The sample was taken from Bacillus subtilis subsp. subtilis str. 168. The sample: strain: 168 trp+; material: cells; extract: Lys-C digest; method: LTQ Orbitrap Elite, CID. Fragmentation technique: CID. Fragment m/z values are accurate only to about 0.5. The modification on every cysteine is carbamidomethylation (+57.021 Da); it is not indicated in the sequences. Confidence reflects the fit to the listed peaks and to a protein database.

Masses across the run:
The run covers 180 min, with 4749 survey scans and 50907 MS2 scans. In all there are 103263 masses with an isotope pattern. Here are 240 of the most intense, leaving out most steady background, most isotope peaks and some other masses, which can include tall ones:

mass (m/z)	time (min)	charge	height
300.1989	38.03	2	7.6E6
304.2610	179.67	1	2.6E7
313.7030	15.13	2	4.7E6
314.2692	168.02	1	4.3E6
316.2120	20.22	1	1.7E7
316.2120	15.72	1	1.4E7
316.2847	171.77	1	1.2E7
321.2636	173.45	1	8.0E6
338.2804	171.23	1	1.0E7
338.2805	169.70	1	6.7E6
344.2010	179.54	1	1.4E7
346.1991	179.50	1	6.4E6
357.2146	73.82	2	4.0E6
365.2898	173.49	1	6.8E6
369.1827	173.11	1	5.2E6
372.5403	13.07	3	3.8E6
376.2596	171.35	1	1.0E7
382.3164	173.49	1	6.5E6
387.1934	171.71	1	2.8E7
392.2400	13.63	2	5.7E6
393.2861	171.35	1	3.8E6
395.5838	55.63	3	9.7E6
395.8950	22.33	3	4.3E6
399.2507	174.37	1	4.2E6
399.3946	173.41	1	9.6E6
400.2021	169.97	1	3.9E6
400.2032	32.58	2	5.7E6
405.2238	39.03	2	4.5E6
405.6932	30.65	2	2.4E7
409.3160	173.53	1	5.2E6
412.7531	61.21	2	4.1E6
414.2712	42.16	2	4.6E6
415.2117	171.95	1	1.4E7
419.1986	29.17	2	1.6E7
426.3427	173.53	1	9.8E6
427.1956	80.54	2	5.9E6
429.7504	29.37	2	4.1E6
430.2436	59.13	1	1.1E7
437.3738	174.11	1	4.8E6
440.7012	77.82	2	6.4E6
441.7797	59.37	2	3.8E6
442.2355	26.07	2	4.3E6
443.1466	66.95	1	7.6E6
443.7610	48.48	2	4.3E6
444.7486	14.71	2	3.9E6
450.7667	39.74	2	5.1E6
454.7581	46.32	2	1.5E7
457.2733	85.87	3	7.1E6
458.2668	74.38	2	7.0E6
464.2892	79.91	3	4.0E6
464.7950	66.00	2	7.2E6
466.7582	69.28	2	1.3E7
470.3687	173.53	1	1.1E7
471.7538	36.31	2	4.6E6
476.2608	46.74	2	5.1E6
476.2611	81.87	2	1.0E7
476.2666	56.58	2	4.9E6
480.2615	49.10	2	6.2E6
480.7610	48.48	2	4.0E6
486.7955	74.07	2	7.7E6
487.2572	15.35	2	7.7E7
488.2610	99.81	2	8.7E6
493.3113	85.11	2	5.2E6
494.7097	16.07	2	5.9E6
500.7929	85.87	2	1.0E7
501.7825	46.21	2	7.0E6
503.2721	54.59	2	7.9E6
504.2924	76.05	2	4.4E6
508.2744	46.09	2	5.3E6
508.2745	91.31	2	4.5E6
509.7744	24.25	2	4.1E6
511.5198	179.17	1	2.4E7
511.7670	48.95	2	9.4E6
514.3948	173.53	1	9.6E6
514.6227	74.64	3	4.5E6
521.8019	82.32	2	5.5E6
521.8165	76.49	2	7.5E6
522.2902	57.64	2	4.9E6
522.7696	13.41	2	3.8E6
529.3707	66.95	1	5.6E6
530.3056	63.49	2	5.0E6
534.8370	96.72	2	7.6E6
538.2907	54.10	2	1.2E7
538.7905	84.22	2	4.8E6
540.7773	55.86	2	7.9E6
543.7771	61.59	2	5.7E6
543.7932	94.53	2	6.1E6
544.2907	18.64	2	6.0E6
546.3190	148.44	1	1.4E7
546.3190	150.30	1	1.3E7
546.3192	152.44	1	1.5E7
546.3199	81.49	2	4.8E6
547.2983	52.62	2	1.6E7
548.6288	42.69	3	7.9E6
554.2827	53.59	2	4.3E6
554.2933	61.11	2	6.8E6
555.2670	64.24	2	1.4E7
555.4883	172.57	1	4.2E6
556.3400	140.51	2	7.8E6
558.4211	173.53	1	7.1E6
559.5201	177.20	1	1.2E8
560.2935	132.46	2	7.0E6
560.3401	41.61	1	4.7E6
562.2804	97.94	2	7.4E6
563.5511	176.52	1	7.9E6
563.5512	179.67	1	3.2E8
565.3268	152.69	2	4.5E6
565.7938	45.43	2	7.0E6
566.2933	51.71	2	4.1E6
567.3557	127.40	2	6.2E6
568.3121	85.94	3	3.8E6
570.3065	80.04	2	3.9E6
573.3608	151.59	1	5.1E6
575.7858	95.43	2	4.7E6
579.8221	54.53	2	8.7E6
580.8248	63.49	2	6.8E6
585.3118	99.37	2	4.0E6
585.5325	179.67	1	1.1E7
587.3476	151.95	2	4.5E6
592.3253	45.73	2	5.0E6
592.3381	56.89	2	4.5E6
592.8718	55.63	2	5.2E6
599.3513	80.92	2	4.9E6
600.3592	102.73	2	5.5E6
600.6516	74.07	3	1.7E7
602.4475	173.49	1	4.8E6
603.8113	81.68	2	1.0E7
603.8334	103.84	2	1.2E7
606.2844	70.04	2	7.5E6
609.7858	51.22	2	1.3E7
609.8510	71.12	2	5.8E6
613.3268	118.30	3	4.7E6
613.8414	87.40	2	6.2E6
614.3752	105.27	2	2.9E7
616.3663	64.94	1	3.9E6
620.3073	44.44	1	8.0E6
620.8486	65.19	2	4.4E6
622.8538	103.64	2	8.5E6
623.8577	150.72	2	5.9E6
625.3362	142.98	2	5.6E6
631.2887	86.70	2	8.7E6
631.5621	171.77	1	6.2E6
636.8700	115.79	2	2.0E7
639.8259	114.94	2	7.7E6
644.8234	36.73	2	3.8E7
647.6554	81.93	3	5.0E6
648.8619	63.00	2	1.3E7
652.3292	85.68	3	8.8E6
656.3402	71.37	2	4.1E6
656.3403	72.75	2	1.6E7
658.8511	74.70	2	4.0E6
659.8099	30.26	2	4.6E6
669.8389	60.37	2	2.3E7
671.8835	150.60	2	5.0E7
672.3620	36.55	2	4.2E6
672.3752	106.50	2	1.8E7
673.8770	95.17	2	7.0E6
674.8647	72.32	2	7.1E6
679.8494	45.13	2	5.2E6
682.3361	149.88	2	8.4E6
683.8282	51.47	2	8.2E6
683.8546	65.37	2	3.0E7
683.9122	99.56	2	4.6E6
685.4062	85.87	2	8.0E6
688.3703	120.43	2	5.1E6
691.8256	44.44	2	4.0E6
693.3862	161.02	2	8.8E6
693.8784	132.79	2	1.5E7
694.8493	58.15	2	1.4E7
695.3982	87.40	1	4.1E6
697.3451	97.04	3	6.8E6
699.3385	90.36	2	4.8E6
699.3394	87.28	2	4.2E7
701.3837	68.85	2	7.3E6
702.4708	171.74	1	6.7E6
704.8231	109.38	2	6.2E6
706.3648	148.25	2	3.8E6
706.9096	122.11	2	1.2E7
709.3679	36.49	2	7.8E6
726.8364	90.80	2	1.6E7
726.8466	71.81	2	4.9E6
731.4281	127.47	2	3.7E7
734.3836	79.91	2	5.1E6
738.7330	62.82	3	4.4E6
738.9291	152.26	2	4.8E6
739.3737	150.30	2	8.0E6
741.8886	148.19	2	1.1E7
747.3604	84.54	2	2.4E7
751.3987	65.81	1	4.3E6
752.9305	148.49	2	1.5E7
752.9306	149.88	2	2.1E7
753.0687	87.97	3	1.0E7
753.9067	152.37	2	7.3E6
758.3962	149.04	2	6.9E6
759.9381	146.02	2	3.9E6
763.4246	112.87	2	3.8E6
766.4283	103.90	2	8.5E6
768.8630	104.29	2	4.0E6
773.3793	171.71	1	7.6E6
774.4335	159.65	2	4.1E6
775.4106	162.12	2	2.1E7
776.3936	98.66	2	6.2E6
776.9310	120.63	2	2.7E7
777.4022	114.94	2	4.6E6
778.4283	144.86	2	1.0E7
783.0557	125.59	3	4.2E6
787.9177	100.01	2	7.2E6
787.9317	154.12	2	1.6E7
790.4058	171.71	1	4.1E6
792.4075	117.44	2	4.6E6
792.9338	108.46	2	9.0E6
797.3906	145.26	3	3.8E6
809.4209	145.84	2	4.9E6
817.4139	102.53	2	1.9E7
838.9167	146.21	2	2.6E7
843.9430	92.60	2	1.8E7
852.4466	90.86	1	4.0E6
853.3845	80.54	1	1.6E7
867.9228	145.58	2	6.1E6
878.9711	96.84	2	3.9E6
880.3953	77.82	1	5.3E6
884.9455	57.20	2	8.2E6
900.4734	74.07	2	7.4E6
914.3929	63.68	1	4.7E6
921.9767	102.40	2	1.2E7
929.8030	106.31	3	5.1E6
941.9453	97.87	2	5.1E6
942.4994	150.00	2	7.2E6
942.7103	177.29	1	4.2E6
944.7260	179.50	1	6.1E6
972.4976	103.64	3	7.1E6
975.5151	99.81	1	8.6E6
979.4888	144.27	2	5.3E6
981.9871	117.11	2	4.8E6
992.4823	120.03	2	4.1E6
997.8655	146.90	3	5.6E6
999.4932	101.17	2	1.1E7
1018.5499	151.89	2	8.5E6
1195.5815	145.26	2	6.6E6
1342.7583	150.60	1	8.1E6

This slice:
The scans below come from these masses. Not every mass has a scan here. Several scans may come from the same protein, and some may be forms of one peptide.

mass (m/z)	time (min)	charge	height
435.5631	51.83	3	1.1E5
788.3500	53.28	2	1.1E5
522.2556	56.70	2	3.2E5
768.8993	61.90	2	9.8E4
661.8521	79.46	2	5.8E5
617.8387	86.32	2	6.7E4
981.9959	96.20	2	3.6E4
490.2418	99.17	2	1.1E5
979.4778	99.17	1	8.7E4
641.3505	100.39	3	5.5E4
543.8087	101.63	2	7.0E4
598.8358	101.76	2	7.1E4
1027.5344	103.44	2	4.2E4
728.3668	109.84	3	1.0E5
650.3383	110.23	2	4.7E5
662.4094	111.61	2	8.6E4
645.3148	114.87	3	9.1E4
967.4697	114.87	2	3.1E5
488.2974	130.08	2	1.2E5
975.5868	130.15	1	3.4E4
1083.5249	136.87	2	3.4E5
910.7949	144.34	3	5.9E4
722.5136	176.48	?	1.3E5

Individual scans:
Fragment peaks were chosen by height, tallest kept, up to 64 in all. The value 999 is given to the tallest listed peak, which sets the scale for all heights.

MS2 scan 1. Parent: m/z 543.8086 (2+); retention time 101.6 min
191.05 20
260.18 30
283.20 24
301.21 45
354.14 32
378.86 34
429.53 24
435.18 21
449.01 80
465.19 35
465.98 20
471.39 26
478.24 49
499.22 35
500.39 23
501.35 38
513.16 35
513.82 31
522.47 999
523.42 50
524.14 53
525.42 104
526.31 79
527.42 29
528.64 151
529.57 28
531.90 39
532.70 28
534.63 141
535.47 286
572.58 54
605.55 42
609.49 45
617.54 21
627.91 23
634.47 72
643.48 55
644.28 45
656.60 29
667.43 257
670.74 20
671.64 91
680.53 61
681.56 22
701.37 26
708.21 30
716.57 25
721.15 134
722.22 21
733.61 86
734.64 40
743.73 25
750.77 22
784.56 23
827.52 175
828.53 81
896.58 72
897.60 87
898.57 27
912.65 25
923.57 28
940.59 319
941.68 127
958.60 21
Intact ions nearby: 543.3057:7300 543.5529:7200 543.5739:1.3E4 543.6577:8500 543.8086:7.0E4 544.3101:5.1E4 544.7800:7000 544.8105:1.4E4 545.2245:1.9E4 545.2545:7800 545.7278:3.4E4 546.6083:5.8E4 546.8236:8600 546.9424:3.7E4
Peak identities:
- 260.18: y2 +IK
- 634.47: y5 +RAF
- 733.61: y6 +V
- 896.58: y7 +Y
- 449.01: y7 2+
- 191.05: b1 +[+43.0058]-F
- 354.14: b2 +Y
- 609.49: b4 +VR
- 680.53: b5 +A
- 827.52: b6 +F
- 940.59: b7 +I
- 617.54: y5-NH3
- 716.57: y6-NH3
- 923.57: b7-NH3
- 681.56: b5 M+1
- 734.64: y6 M+1
- 828.53: b6 M+1
- 941.68: b7 M+1
Candidates, best first:
1. [+43.0058]-FYVRAFIK | probable, 85%
From: Uncharacterized membrane protein YmfM (ymfM, O31771)

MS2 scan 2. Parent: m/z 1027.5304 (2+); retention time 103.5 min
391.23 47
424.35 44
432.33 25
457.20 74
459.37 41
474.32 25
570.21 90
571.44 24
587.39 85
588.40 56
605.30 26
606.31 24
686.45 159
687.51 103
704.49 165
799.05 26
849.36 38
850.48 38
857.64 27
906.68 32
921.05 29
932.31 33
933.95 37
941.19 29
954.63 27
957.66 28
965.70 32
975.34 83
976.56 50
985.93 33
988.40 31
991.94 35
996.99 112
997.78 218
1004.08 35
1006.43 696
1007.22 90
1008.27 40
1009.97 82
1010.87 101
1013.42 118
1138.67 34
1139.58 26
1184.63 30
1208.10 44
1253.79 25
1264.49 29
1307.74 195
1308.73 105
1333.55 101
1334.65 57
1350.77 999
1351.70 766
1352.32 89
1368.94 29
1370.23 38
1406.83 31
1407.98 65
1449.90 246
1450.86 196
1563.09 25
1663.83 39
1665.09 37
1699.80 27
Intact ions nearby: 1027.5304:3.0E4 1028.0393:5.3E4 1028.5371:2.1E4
Peak identities:
- 975.34: y8
- 1138.67: y9 +Y
- 570.21: y9 2+
- 1253.79: y10 +D
- 1350.77: y11 +P
- 1449.90: y12 +V
- 1563.09: y13 +I
- 1663.83: y14 +T
- 391.23: b3 +QYV
- 605.30: b5 +TI
- 704.49: b6 +V
- 957.66: y8-H2O
- 474.32: b4-H2O
- 587.39: b5-H2O
- 686.45: b6-H2O
- 1139.58: y9 M+1
- 1351.70: y11 M+1
- 1450.86: y12 M+1
Candidates, best first:
1. QYVTIVPDYPK[+43.0058]EGVQFK | possible, 40%
2. QYVTIVPDYPKEGVQFK[+43.0058] | unlikely, 20%
The peaks do not settle the modification site.
From: Adenine phosphoribosyltransferase (apt, O34443), if the peptide is right

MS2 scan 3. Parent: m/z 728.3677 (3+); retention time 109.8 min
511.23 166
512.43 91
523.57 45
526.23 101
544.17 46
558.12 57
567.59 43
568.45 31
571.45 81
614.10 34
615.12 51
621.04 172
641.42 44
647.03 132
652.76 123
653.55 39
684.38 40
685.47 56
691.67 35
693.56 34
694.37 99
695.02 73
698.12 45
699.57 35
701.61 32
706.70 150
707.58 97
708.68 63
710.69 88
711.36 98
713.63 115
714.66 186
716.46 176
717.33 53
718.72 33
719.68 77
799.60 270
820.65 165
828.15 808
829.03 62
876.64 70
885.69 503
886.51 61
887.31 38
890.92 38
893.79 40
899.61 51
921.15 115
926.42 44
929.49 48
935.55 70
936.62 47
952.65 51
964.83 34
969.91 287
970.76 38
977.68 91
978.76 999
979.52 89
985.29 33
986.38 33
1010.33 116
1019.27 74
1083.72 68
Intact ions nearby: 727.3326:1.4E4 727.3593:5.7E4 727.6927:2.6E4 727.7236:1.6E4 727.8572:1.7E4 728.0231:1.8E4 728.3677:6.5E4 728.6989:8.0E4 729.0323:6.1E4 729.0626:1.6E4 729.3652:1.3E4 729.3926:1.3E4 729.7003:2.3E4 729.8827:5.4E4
Peak identities:
- 526.23: y4
- 641.42: y5 +D
- 571.45: y10 2+
- 621.04: y11 2+ +V
- 694.37: y12 2+ +F
- 799.60: y14 2+ +PL
- 828.15: y15 2+ +G
- 885.69: y16 2+ +D
- 978.76: y17 2+ +W
- 652.76: y17 3+
- 711.36: y6-NH3
- 511.23: b4-H2O
- 820.65: b15-H2O 2+
Candidates, best first:
1. QVWDGPLFVRVSASDYTDK | probable, 90%
From: NADPH dehydrogenase (namA, P54550)

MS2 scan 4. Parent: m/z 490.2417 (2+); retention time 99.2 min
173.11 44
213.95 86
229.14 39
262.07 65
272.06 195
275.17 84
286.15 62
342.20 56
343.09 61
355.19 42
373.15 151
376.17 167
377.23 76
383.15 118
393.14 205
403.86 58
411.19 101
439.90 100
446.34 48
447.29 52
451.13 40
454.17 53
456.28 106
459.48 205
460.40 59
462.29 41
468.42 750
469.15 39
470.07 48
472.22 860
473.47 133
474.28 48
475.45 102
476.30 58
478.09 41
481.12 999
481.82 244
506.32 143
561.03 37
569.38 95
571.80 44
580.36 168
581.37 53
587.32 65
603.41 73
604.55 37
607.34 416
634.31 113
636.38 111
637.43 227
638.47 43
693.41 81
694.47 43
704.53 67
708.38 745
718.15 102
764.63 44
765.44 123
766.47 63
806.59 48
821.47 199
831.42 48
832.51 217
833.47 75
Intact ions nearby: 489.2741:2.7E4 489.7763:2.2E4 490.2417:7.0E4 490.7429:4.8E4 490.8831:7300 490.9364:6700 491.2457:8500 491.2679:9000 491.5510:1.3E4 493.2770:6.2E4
Peak identities:
- 262.07: y2 +DK
- 393.14: y3 +M
- 506.32: y4 +L
- 607.34: y5 +T
- 708.38: y6 +T
- 821.47: y7 +I
- 411.19: y7 2+
- 272.06: b2 +[+43.0058]-DI
- 373.15: b3 +T
- 587.32: b5 +TL
- 376.17: y3-NH3
- 355.19: b3-H2O
- 456.28: b4-H2O
- 569.38: b5-H2O
- 481.12: precursor-H2O 2+
Candidates, best first:
1. [+43.0058]-DITTLMDK | probable, 85%
From: Adenine phosphoribosyltransferase (apt, O34443)

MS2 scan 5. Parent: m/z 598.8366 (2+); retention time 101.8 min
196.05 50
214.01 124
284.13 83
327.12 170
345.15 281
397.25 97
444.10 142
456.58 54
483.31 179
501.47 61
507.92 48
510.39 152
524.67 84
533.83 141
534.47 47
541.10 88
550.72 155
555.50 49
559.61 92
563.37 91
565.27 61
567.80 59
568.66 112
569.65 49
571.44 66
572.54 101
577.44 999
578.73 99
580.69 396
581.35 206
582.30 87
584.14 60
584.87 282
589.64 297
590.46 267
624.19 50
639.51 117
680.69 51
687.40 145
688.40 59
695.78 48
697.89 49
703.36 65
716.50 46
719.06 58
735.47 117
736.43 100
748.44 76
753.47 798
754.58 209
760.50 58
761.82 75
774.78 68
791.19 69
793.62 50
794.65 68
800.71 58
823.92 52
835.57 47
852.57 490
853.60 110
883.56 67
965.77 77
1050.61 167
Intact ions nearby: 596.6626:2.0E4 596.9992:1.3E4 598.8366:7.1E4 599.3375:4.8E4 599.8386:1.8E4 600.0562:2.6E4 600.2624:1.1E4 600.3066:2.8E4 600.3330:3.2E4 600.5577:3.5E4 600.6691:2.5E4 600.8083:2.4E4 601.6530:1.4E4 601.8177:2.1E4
Peak identities:
- 284.13: y2 +HK
- 397.25: y3 +L
- 510.39: y4 +I
- 639.51: y5 +E
- 753.47: y6 +N
- 852.57: y7 +V
- 483.31: y8 2+ +L
- 533.83: y9 2+ +T
- 345.15: b3 +[+43.0058]-STL
- 687.40: b6 +VNE
- 1050.61: b9 +ILH
- 735.47: y6-H2O
- 835.57: y7-NH3
- 327.12: b3-H2O
- 688.40: b6 M+1
- 754.58: y6 M+1
- 853.60: y7 M+1
Candidates, best first:
1. [+43.0058]-STLVNEILHK | probable, 85%
From: UvrABC system protein A (uvrA, O34863)

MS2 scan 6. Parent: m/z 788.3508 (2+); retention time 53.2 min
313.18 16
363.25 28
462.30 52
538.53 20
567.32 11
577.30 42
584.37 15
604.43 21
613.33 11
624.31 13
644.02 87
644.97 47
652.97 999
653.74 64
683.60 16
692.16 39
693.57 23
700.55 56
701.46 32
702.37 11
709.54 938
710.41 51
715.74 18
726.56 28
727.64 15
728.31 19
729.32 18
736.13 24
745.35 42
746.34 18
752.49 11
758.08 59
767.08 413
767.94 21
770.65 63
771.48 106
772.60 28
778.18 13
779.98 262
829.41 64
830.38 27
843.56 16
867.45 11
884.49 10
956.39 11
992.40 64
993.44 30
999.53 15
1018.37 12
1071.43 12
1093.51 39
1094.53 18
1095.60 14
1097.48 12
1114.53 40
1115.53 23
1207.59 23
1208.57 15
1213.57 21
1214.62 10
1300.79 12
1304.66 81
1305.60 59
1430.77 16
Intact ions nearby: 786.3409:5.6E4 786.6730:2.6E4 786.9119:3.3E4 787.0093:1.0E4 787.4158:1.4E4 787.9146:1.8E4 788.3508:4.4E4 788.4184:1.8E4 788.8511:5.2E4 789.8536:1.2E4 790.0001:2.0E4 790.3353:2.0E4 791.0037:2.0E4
Peak identities:
- 363.25: y3 +SEK
- 462.30: y4 +V
- 577.30: y5 +D
- 829.41: y7 +HD
- 992.40: y8 +Y
- 1093.51: y9 +T
- 1207.59: y10 +N
- 604.43: y10 2+
- 1304.66: y11 +P
- 652.97: y11 2+
- 709.54: y12 2+ +I
- 1114.53: b9
- 1213.57: b10 +V
- 644.02: y11-H2O 2+
- 830.38: y7 M+1
- 993.44: y8 M+1
- 1094.53: y9 M+1
- 1115.53: b9 M+1
- 1208.57: y10 M+1
- 1214.62: b10 M+1
- 1305.60: y11 M+1
Candidates, best first:
1. [+43.0058]-DIPNTYHDDVSEK | probable, 85%
From: Uncharacterized membrane protein YmfM (ymfM, O31771)

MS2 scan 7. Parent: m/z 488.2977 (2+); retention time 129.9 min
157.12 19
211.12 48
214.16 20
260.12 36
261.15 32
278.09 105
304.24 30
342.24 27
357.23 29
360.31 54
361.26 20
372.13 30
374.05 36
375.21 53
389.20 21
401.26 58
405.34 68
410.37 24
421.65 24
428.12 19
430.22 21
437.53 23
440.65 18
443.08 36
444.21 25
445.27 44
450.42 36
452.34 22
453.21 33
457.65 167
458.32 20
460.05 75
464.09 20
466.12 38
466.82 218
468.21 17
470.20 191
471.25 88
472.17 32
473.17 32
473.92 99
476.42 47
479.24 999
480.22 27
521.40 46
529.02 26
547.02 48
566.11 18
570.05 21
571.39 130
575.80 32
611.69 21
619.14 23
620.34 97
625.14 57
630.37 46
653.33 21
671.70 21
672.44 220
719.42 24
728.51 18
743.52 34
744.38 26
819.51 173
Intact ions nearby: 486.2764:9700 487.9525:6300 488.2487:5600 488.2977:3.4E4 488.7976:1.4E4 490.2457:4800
Peak identities:
- 260.12: y2 +IK
- 361.26: y3 +T
- 571.39: y5 +PI
- 672.44: y6 +T
- 819.51: y7 +F
- 157.12: b1 +[+43.0058]-L
- 304.24: b2 +F
- 405.34: b3 +T
- 479.24: precursor-H2O 2+
Candidates, best first:
1. [+43.0058]-LFTPITIK | probable, 90%
From: NADPH dehydrogenase (namA, P54550)

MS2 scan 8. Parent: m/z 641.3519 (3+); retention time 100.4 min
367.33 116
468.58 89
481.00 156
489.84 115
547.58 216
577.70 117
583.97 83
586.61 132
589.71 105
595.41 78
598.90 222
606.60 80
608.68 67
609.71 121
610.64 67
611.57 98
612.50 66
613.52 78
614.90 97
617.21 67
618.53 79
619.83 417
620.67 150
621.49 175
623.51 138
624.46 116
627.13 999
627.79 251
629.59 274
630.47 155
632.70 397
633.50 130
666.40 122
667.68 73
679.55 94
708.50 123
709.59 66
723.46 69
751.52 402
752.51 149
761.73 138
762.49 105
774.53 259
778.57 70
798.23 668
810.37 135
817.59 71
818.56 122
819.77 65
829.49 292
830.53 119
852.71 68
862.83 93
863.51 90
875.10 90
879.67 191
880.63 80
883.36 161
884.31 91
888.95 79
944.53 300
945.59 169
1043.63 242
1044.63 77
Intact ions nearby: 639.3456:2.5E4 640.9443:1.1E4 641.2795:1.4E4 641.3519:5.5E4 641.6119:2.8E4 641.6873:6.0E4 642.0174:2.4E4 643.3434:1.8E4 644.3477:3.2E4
Peak identities:
- 367.33: y3 +YGK
- 666.40: y6 +GLE
- 829.49: y7 +Y
- 944.53: y8 +D
- 1043.63: y9 +V
- 586.61: y10 2+ +K
- 751.52: b6
- 489.84: b8 2+ +KV
- 547.58: b9 2+ +D
- 778.57: b13 2+
- 481.00: b8-H2O 2+
- 619.83: b10-H2O 2+
- 879.67: b7 or b15-H2O 2+
- 752.51: b6 M+1
- 830.53: y7 M+1
- 945.59: y8 M+1
- 1044.63: y9 M+1
Candidates, best first:
1. [+43.0058]-LPREVIKVDYGLEYGK | probable, 85%
From: Adenine phosphoribosyltransferase (apt, O34443)

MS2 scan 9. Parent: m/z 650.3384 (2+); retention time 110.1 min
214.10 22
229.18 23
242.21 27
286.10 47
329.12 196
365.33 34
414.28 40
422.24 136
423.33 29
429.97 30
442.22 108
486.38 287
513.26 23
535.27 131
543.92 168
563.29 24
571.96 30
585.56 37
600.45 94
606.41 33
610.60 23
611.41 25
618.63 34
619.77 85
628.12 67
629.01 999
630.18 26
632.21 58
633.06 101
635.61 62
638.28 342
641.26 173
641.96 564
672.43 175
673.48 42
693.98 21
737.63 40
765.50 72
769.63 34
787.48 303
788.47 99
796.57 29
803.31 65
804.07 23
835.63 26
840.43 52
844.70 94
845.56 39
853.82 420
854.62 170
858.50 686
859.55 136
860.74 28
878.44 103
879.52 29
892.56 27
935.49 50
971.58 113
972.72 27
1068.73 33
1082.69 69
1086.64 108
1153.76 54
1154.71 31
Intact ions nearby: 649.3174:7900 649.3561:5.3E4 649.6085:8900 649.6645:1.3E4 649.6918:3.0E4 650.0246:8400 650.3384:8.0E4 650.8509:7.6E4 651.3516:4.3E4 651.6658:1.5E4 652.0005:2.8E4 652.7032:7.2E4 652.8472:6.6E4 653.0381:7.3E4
Peak identities:
- 365.33: y3 +FAK
- 422.24: y4 +G
- 535.27: y5 +I
- 672.43: y6 +H
- 787.48: y7 +D
- 858.50: y8 +A
- 429.97: y8 2+
- 971.58: y9 +I
- 486.38: y9 2+
- 1086.64: y10 +D
- 543.92: y10 2+
- 600.45: y11 2+ +L
- 214.10: b2 +[+43.0058]-GL
- 329.12: b3 +D
- 442.22: b4 +I
- 513.26: b5 +A
- 765.50: b7 +DH
- 878.44: b8 +I
- 935.49: b9 +G
- 1082.69: b10 +F
- 840.43: y8-H2O
- 414.28: a4
- 641.26: precursor-H2O 2+
- 423.33: y4 M+1
- 673.48: y6 M+1
- 788.47: y7 M+1
- 859.55: y8 M+1
- 879.52: b8 M+1
- 972.72: y9 M+1
Candidates, best first:
1. [+43.0058]-GLDIADHIGFAK | likely, 80%
From: NADPH dehydrogenase (namA, P54550), if the peptide is right

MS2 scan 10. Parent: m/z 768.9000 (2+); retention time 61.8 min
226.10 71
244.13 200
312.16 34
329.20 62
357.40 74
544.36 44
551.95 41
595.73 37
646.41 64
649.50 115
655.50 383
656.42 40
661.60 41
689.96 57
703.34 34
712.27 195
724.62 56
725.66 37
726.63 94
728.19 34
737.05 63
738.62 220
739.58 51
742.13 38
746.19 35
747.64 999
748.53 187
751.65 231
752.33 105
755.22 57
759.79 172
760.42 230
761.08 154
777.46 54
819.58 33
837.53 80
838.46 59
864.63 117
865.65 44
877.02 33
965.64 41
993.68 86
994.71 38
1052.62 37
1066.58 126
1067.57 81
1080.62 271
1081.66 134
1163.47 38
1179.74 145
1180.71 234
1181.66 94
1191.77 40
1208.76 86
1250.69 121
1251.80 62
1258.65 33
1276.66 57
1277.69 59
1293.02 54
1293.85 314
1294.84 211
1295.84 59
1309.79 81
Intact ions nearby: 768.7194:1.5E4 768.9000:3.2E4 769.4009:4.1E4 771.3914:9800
Peak identities:
- 357.40: y3 +IPK
- 649.50: y5 +YE
- 777.46: y6 +K
- 864.63: y7 +S
- 993.68: y8 +E
- 1080.62: y9 +S
- 1208.76: y10 +Q
- 1309.79: y11 +T
- 655.50: y11 2+
- 712.27: y12 2+ +I
- 329.20: b3 +[+43.0058]-AIT
- 544.36: b5 +QS
- 1180.71: b10
- 1293.85: b11 +I
- 1191.77: y10-NH3
- 1276.66: b11-NH3
- 865.65: y7 M+1
- 994.71: y8 M+1
- 1081.66: y9 M+1
- 1181.66: b10 M+1
- 1294.84: b11 M+1
Candidates, best first:
1. [+43.0058]-AITQSESKYEIPK | probable, 90%
From: Uncharacterized membrane protein YmfM (ymfM, O31771)

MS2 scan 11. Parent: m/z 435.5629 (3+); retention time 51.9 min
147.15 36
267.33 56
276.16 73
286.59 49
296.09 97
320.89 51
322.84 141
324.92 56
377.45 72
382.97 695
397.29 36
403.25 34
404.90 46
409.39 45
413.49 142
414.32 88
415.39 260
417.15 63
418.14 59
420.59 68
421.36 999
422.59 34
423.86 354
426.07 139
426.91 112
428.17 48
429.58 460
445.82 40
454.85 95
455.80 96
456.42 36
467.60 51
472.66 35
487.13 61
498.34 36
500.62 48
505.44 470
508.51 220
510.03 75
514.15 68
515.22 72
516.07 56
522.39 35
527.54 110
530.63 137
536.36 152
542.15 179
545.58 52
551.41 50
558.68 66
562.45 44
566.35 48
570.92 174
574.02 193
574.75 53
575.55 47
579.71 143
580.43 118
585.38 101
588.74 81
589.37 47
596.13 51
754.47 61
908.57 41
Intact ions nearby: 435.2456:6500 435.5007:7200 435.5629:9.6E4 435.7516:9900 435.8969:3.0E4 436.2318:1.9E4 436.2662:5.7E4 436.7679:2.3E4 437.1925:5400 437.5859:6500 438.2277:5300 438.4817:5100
Peak identities:
- 147.15: y1 +K
- 397.29: y3 +YS
- 754.47: y6 +PFL
- 455.80: y7 2+ +R
- 505.44: y8 2+ +V
- 574.02: y9 2+ +H
- 382.97: y9 3+
- 296.09: b2 +[+43.0058]-DH
- 551.41: b4 +VR
- 908.57: b7 +PFL
- 454.85: b7 2+
- 536.36: b8 2+ +Y
- 579.71: b9 2+ +S
- 527.54: b8-H2O 2+
- 570.92: b9-H2O 2+
- 429.58: precursor-H2O 3+
Candidates, best first:
1. [+43.0058]-DHVRPFLYSK | likely, 80%
From: Post-transcriptional regulator ComN (comN, O32049), if the peptide is right

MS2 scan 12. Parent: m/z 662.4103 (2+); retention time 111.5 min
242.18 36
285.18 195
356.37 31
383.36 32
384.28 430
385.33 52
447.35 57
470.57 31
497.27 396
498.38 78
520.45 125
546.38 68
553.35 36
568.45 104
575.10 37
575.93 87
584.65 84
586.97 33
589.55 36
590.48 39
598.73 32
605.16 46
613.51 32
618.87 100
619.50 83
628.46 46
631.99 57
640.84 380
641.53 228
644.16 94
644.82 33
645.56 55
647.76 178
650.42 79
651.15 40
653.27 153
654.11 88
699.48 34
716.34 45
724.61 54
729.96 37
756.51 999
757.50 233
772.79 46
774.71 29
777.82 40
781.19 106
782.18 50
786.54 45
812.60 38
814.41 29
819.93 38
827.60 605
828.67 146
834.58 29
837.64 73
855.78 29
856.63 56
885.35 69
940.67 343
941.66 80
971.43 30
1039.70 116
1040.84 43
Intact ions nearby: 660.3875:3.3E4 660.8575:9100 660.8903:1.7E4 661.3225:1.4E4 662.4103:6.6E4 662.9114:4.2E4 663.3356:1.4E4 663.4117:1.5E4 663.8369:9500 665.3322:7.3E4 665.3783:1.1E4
Peak identities:
- 447.35: y4
- 546.38: y5 +V
- 756.51: y7 +PI
- 827.60: y8 +A
- 940.67: y9 +L
- 1039.70: y10 +V
- 520.45: y10 2+
- 584.65: y11 2+ +Q
- 285.18: b2 +[+43.0058]-LQ
- 384.28: b3 +V
- 497.27: b4 +L
- 568.45: b5 +A
- 641.53: y6-H2O
- 653.27: precursor-H2O 2+
- 385.33: b3 M+1
- 498.38: b4 M+1
- 757.50: y7 M+1
- 828.67: y8 M+1
- 941.66: y9 M+1
- 1040.84: y10 M+1
Candidates, best first:
1. [+43.0058]-LQVLAPIVSGRK | probable, 90%
From: UvrABC system protein A (uvrA, O34863)

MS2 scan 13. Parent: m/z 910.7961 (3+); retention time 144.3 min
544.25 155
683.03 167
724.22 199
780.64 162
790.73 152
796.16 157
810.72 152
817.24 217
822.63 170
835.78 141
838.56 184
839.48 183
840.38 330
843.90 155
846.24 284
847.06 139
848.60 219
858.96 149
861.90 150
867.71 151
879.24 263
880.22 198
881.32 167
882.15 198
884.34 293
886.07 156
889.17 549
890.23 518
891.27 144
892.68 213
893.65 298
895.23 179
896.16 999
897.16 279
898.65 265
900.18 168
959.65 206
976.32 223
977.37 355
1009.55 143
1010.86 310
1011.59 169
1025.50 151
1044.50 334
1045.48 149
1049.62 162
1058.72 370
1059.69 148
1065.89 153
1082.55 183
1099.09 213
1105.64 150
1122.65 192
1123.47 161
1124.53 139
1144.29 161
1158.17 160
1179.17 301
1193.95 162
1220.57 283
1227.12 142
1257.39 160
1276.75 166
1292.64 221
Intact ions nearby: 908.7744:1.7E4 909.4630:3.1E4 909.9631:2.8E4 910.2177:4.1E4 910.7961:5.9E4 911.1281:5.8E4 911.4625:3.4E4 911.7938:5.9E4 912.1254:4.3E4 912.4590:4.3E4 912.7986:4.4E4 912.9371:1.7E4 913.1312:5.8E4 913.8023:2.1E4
Peak identities:
- 848.60: y7
- 977.37: y8 +E
- 1105.64: y9 +Q
- 1220.57: y10 +D
- 1058.72: b10
- 1144.29: b20 2+
- 1257.39: b22 2+ +LL
- 1292.64: b23 2+ +A
- 1059.69: b10 M+1
Candidates, best first:
1. [+43.0058]-ILPLHPESGAPLELDQECEDLLAK | unlikely, 30%
From: Uncharacterized UDP-glucosyltransferase YdhE (ydhE, O05496), if the peptide is right

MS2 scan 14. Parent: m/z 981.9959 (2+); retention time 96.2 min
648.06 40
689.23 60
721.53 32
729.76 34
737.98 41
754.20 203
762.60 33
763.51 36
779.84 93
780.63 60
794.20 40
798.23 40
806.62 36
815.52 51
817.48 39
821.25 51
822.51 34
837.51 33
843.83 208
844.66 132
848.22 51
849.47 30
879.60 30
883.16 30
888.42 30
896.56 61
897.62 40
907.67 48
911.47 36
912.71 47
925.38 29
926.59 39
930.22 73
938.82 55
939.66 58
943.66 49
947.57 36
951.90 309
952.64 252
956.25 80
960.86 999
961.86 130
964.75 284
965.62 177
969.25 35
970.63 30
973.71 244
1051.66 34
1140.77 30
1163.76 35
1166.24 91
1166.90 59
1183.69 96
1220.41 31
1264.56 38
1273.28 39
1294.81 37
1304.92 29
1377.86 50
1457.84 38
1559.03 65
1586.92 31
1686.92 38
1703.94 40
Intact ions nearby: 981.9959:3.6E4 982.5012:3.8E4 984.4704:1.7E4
Peak identities:
- 1377.86: y12
- 754.20: y13 2+ +E
- 896.56: y16 2+ +AVD
- 1183.69: b10
- 1051.66: b9-NH3
Candidates, best first:
1. [+43.0058]-QAVDEVLRNDQYTAGIK | possible, 40%
From: Uncharacterized UDP-glucosyltransferase YdhE (ydhE, O05496), if the peptide is right

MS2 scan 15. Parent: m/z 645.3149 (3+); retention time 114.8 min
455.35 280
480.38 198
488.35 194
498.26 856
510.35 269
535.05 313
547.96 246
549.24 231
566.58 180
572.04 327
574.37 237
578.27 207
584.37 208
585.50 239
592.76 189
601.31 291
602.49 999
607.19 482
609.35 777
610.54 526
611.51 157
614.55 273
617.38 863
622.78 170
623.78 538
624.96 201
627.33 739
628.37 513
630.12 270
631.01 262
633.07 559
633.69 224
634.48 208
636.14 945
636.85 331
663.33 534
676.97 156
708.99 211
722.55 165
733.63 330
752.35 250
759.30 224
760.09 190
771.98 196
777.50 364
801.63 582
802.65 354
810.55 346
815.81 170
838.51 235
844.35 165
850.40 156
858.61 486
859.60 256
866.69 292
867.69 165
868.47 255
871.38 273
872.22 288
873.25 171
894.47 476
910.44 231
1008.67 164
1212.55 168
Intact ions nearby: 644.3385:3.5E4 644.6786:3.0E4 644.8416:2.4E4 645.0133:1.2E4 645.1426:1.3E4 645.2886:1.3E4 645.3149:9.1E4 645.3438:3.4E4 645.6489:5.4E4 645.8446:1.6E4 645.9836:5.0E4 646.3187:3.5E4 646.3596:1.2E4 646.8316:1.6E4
Peak identities:
- 510.35: y4
- 609.35: y5 +V
- 722.55: y6 +I
- 810.55: y13 2+
- 868.47: b7
- 1212.55: b10 +TDQ
- 607.19: b10 2+
- 663.33: b11 2+ +I
- 777.50: b13 2+ +VE
- 894.47: b15 2+ +YA
- 850.40: y7 or b7-H2O
Candidates, best first:
1. [+43.0058]-GDVYRYATDQIVEYAK | probable, 85%
From: Adenine phosphoribosyltransferase (apt, O34443)

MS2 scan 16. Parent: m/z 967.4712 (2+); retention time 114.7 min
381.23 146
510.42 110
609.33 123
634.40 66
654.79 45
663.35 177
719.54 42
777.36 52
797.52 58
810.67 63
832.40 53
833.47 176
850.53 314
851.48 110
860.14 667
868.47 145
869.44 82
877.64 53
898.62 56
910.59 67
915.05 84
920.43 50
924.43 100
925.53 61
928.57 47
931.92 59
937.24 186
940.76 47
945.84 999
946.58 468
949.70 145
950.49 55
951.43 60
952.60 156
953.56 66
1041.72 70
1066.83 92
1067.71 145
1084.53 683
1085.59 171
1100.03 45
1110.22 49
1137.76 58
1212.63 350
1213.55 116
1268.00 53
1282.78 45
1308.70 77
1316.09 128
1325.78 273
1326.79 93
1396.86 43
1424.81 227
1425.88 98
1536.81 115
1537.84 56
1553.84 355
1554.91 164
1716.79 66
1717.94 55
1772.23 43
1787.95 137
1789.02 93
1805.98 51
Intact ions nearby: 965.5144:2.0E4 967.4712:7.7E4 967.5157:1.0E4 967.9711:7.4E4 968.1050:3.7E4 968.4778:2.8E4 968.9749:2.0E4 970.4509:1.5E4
Same neutral mass as scan 15, at another charge and at about the same time. The peaks in common include scan 15's b7, b10, b11 2+, y4, y5 and y13 2+.
Peak identities:
- 381.23: y3 +YAK
- 510.42: y4 +E
- 609.33: y5 +V
- 850.53: y7 +QI
- 1137.76: y10 +ATD
- 810.67: y13 2+ +YRY
- 860.14: y14 2+ +V
- 634.40: b5
- 797.52: b6 +Y
- 868.47: b7 +A
- 1084.53: b9 +TD
- 1212.63: b10 +Q
- 1325.78: b11 +I
- 663.35: b11 2+
- 1424.81: b12 +V
- 1553.84: b13 +E
- 1716.79: b14 +Y
- 1787.95: b15 +A
- 833.47: y7-NH3
- 1282.78: y11-H2O
- 951.43: b8-H2O
- 952.60: b8-NH3
- 1308.70: b11-NH3
- 1536.81: b13-NH3
- 1396.86: a12
- 869.44: b7 M+1
- 953.56: b8-NH3 M+1
- 1085.59: b9 M+1
- 1213.55: b10 M+1
- 1326.79: b11 M+1
- 1425.88: b12 M+1
- 1537.84: b13-NH3 M+1
- 1554.91: b13 M+1
- 1717.94: b14 M+1
- 1789.02: b15 M+1
Candidates, best first:
1. [+43.0058]-GDVYRYATDQIVEYAK | probable, 85%
From: Adenine phosphoribosyltransferase (apt, O34443)

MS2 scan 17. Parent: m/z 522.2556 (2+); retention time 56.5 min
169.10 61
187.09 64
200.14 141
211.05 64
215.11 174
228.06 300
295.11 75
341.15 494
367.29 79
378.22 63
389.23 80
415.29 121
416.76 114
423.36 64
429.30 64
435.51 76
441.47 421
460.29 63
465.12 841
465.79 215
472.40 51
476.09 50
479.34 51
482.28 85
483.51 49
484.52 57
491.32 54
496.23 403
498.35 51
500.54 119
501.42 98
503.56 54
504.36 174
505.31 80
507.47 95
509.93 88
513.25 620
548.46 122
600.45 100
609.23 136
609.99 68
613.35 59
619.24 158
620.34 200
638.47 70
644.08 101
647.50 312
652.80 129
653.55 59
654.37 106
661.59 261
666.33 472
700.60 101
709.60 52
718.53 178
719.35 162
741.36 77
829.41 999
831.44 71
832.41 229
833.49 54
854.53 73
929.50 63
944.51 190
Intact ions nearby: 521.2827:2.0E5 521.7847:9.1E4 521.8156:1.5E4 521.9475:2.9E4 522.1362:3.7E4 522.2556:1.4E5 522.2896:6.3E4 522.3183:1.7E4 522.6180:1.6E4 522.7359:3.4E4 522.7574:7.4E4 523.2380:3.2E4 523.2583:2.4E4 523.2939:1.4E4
Compared with scan 8, this peptide measures about 878.54 Da lighter. Recurring here: that scan's y3, y6, y7 and y8.
Peak identities:
- 367.29: y3 +YGK
- 496.23: y4 +E
- 609.23: y5 +L
- 666.33: y6 +G
- 829.41: y7 +Y
- 415.29: y7 2+
- 944.51: y8 +D
- 215.11: b2 +VD
- 378.22: b3 +Y
- 513.25: precursor-H2O 2+
Candidates, best first:
1. VDYGLEYGK | confident, 99%
From: Adenine phosphoribosyltransferase (apt, O34443)

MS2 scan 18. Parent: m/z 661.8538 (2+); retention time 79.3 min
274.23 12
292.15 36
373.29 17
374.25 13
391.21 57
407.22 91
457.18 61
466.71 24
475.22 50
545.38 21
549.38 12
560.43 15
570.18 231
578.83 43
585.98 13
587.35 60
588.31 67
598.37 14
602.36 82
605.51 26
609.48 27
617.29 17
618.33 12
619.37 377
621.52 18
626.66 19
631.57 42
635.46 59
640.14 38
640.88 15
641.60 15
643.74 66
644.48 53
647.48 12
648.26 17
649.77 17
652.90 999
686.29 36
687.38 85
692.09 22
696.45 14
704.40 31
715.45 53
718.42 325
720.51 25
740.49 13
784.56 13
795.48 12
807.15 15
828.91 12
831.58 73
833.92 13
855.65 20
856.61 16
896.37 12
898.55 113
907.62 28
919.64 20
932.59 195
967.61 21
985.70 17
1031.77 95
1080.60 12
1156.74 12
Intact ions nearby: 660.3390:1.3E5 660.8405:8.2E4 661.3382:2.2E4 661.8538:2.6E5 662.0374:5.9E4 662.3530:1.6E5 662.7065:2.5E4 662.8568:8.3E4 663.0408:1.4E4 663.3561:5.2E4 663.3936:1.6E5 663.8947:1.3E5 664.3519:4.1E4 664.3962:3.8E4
Peak identities:
- 407.22: y3 +YPK
- 619.37: y5 +PD
- 718.42: y6 +V
- 831.58: y7 +I
- 932.59: y8 +T
- 466.71: y8 2+
- 1031.77: y9 +V
- 292.15: b2 +QY
- 391.21: b3 +V
- 605.51: b5 +TI
- 704.40: b6 +V
- 602.36: y5-NH3
- 475.22: b4-NH3
- 587.35: b5-H2O
- 588.31: b5-NH3
- 687.38: b6-NH3
- 898.55: b8-H2O
- 652.90: precursor-H2O 2+
Candidates, best first:
1. QYVTIVPDYPK | confident, 99%
From: Adenine phosphoribosyltransferase (apt, O34443)

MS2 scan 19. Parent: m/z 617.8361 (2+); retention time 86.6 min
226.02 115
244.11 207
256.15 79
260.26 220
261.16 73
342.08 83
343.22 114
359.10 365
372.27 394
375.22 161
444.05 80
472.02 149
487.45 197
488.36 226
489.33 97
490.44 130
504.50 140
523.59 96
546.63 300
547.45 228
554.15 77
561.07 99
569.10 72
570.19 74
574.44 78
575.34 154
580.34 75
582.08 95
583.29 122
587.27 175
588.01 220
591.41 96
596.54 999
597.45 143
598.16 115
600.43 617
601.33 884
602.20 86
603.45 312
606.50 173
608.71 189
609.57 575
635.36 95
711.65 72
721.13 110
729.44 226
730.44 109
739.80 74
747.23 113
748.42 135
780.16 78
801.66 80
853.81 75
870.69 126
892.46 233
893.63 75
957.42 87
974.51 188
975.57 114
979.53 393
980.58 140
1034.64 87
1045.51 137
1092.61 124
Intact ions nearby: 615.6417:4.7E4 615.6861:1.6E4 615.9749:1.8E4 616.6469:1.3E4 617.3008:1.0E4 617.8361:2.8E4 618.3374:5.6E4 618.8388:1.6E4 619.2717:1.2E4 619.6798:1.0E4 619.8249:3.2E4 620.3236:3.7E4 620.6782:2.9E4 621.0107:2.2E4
Peak identities:
- 372.27: y3 +PKK
- 487.45: y4 +D
- 600.43: y5 +L
- 729.44: y6 +E
- 892.46: y7 +Y
- 979.53: y8 +S
- 490.44: y8 2+
- 1092.61: y9 +L
- 546.63: y9 2+
- 256.15: b2 +[+43.0058]-VL
- 343.22: b3 +S
- 635.36: b5 +YE
- 748.42: b6 +L
- 488.36: b4-H2O
- 608.71: precursor-H2O 2+
- 489.33: b4-H2O M+1
- 893.63: y7 M+1
- 980.58: y8 M+1
Candidates, best first:
1. [+43.0058]-VLSYELDPKK | probable, 90%
From: Uncharacterized membrane protein YmfM (ymfM, O31771)

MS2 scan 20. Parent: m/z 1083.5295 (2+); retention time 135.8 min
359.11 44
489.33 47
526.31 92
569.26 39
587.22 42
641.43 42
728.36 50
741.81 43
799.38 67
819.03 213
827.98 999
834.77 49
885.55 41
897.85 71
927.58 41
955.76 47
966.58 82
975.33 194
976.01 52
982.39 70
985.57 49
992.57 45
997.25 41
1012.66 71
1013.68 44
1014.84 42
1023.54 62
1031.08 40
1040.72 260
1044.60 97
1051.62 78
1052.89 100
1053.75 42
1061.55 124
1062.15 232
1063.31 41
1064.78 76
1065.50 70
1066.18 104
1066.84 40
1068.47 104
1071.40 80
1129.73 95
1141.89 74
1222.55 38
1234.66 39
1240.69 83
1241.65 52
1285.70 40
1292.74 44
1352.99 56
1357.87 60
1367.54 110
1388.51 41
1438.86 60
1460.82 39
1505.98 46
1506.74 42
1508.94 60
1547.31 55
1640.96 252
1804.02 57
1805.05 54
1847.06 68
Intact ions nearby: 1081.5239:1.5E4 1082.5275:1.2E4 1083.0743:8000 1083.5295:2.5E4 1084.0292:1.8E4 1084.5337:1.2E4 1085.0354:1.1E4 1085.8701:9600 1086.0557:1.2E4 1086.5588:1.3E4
Relative to scan 3, this peptide measures about 17.04 Da lighter. The peaks in common include that scan's y4, y5, y15 2+ and y16 2+.
Peak identities:
- 526.31: y4
- 641.43: y5 +D
- 728.36: y6 +S
- 799.38: y7 +A
- 985.57: y9 +VS
- 1240.69: y11 +VR
- 827.98: y15 2+
- 885.55: y16 2+ +D
- 569.26: b5
- 1367.54: b12
- 1438.86: b13 +A
- 1640.96: b15 +SD
- 1804.02: b16 +Y
- 1222.55: y11-H2O
- 819.03: y15-H2O 2+
- 1508.94: b14-NH3
- 1241.65: y11 M+1
- 1805.05: b16 M+1
Candidates, best first:
1. [-17.0265]-QVWDGPLFVRVSASDYTDK | confident, 99%
From: NADPH dehydrogenase (namA, P54550)

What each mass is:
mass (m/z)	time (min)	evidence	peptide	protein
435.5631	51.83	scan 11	[+43.0058]-DHVRPFLYSK (uncertain)	comN, if the peptide is right
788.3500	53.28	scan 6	[+43.0058]-DIPNTYHDDVSEK	ymfM
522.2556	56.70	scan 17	VDYGLEYGK	apt
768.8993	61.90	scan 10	[+43.0058]-AITQSESKYEIPK	ymfM
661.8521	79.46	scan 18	QYVTIVPDYPK	apt
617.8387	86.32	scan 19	[+43.0058]-VLSYELDPKK	ymfM
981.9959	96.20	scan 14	[+43.0058]-QAVDEVLRNDQYTAGIK (only a guess)	ydhE, if the peptide is right
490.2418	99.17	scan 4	[+43.0058]-DITTLMDK	apt
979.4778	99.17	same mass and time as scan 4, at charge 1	[+43.0058]-DITTLMDK	apt
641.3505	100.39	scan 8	[+43.0058]-LPREVIKVDYGLEYGK	apt
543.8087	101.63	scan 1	[+43.0058]-FYVRAFIK	ymfM
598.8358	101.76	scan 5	[+43.0058]-STLVNEILHK	uvrA
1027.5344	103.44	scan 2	QYVTIVPDYPK[+43.0058]EGVQFK (only a guess)	apt, if the peptide is right
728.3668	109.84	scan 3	QVWDGPLFVRVSASDYTDK	namA
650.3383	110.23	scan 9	[+43.0058]-GLDIADHIGFAK (uncertain)	namA, if the peptide is right
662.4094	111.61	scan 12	[+43.0058]-LQVLAPIVSGRK	uvrA
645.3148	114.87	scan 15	[+43.0058]-GDVYRYATDQIVEYAK	apt
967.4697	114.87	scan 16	[+43.0058]-GDVYRYATDQIVEYAK	apt
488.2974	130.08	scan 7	[+43.0058]-LFTPITIK	namA
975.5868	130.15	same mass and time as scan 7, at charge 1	[+43.0058]-LFTPITIK	namA
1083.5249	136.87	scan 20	[-17.0265]-QVWDGPLFVRVSASDYTDK	namA
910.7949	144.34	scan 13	[+43.0058]-ILPLHPESGAPLELDQECEDLLAK (only a guess)	ydhE, if the peptide is right
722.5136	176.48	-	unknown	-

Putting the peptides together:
- Scans 1, 6, 10 and 19: 4 peptides of Uncharacterized membrane protein YmfM (ymfM, O31771). These scans cover residues 32-39, 59-71, 130-142 and 262-271 of its 288 residues.
- Scans 3, 7 and 20: 2 peptides of NADPH dehydrogenase (namA, P54550). These scans cover residues 5-12 and 206-224 of its 338 residues. Scan 9 may belong here too.
- Scans 4, 8, 15, 16, 17 and 18: 5 peptides of Adenine phosphoribosyltransferase (apt, O34443). These scans cover residues 5-15, 22-45 and 83-98 of its 170 residues. Scan 2 may belong here too.
- Scans 5 and 12: 2 peptides of UvrABC system protein A (uvrA, O34863). These scans cover residues 150-161 and 646-655 of its 957 residues.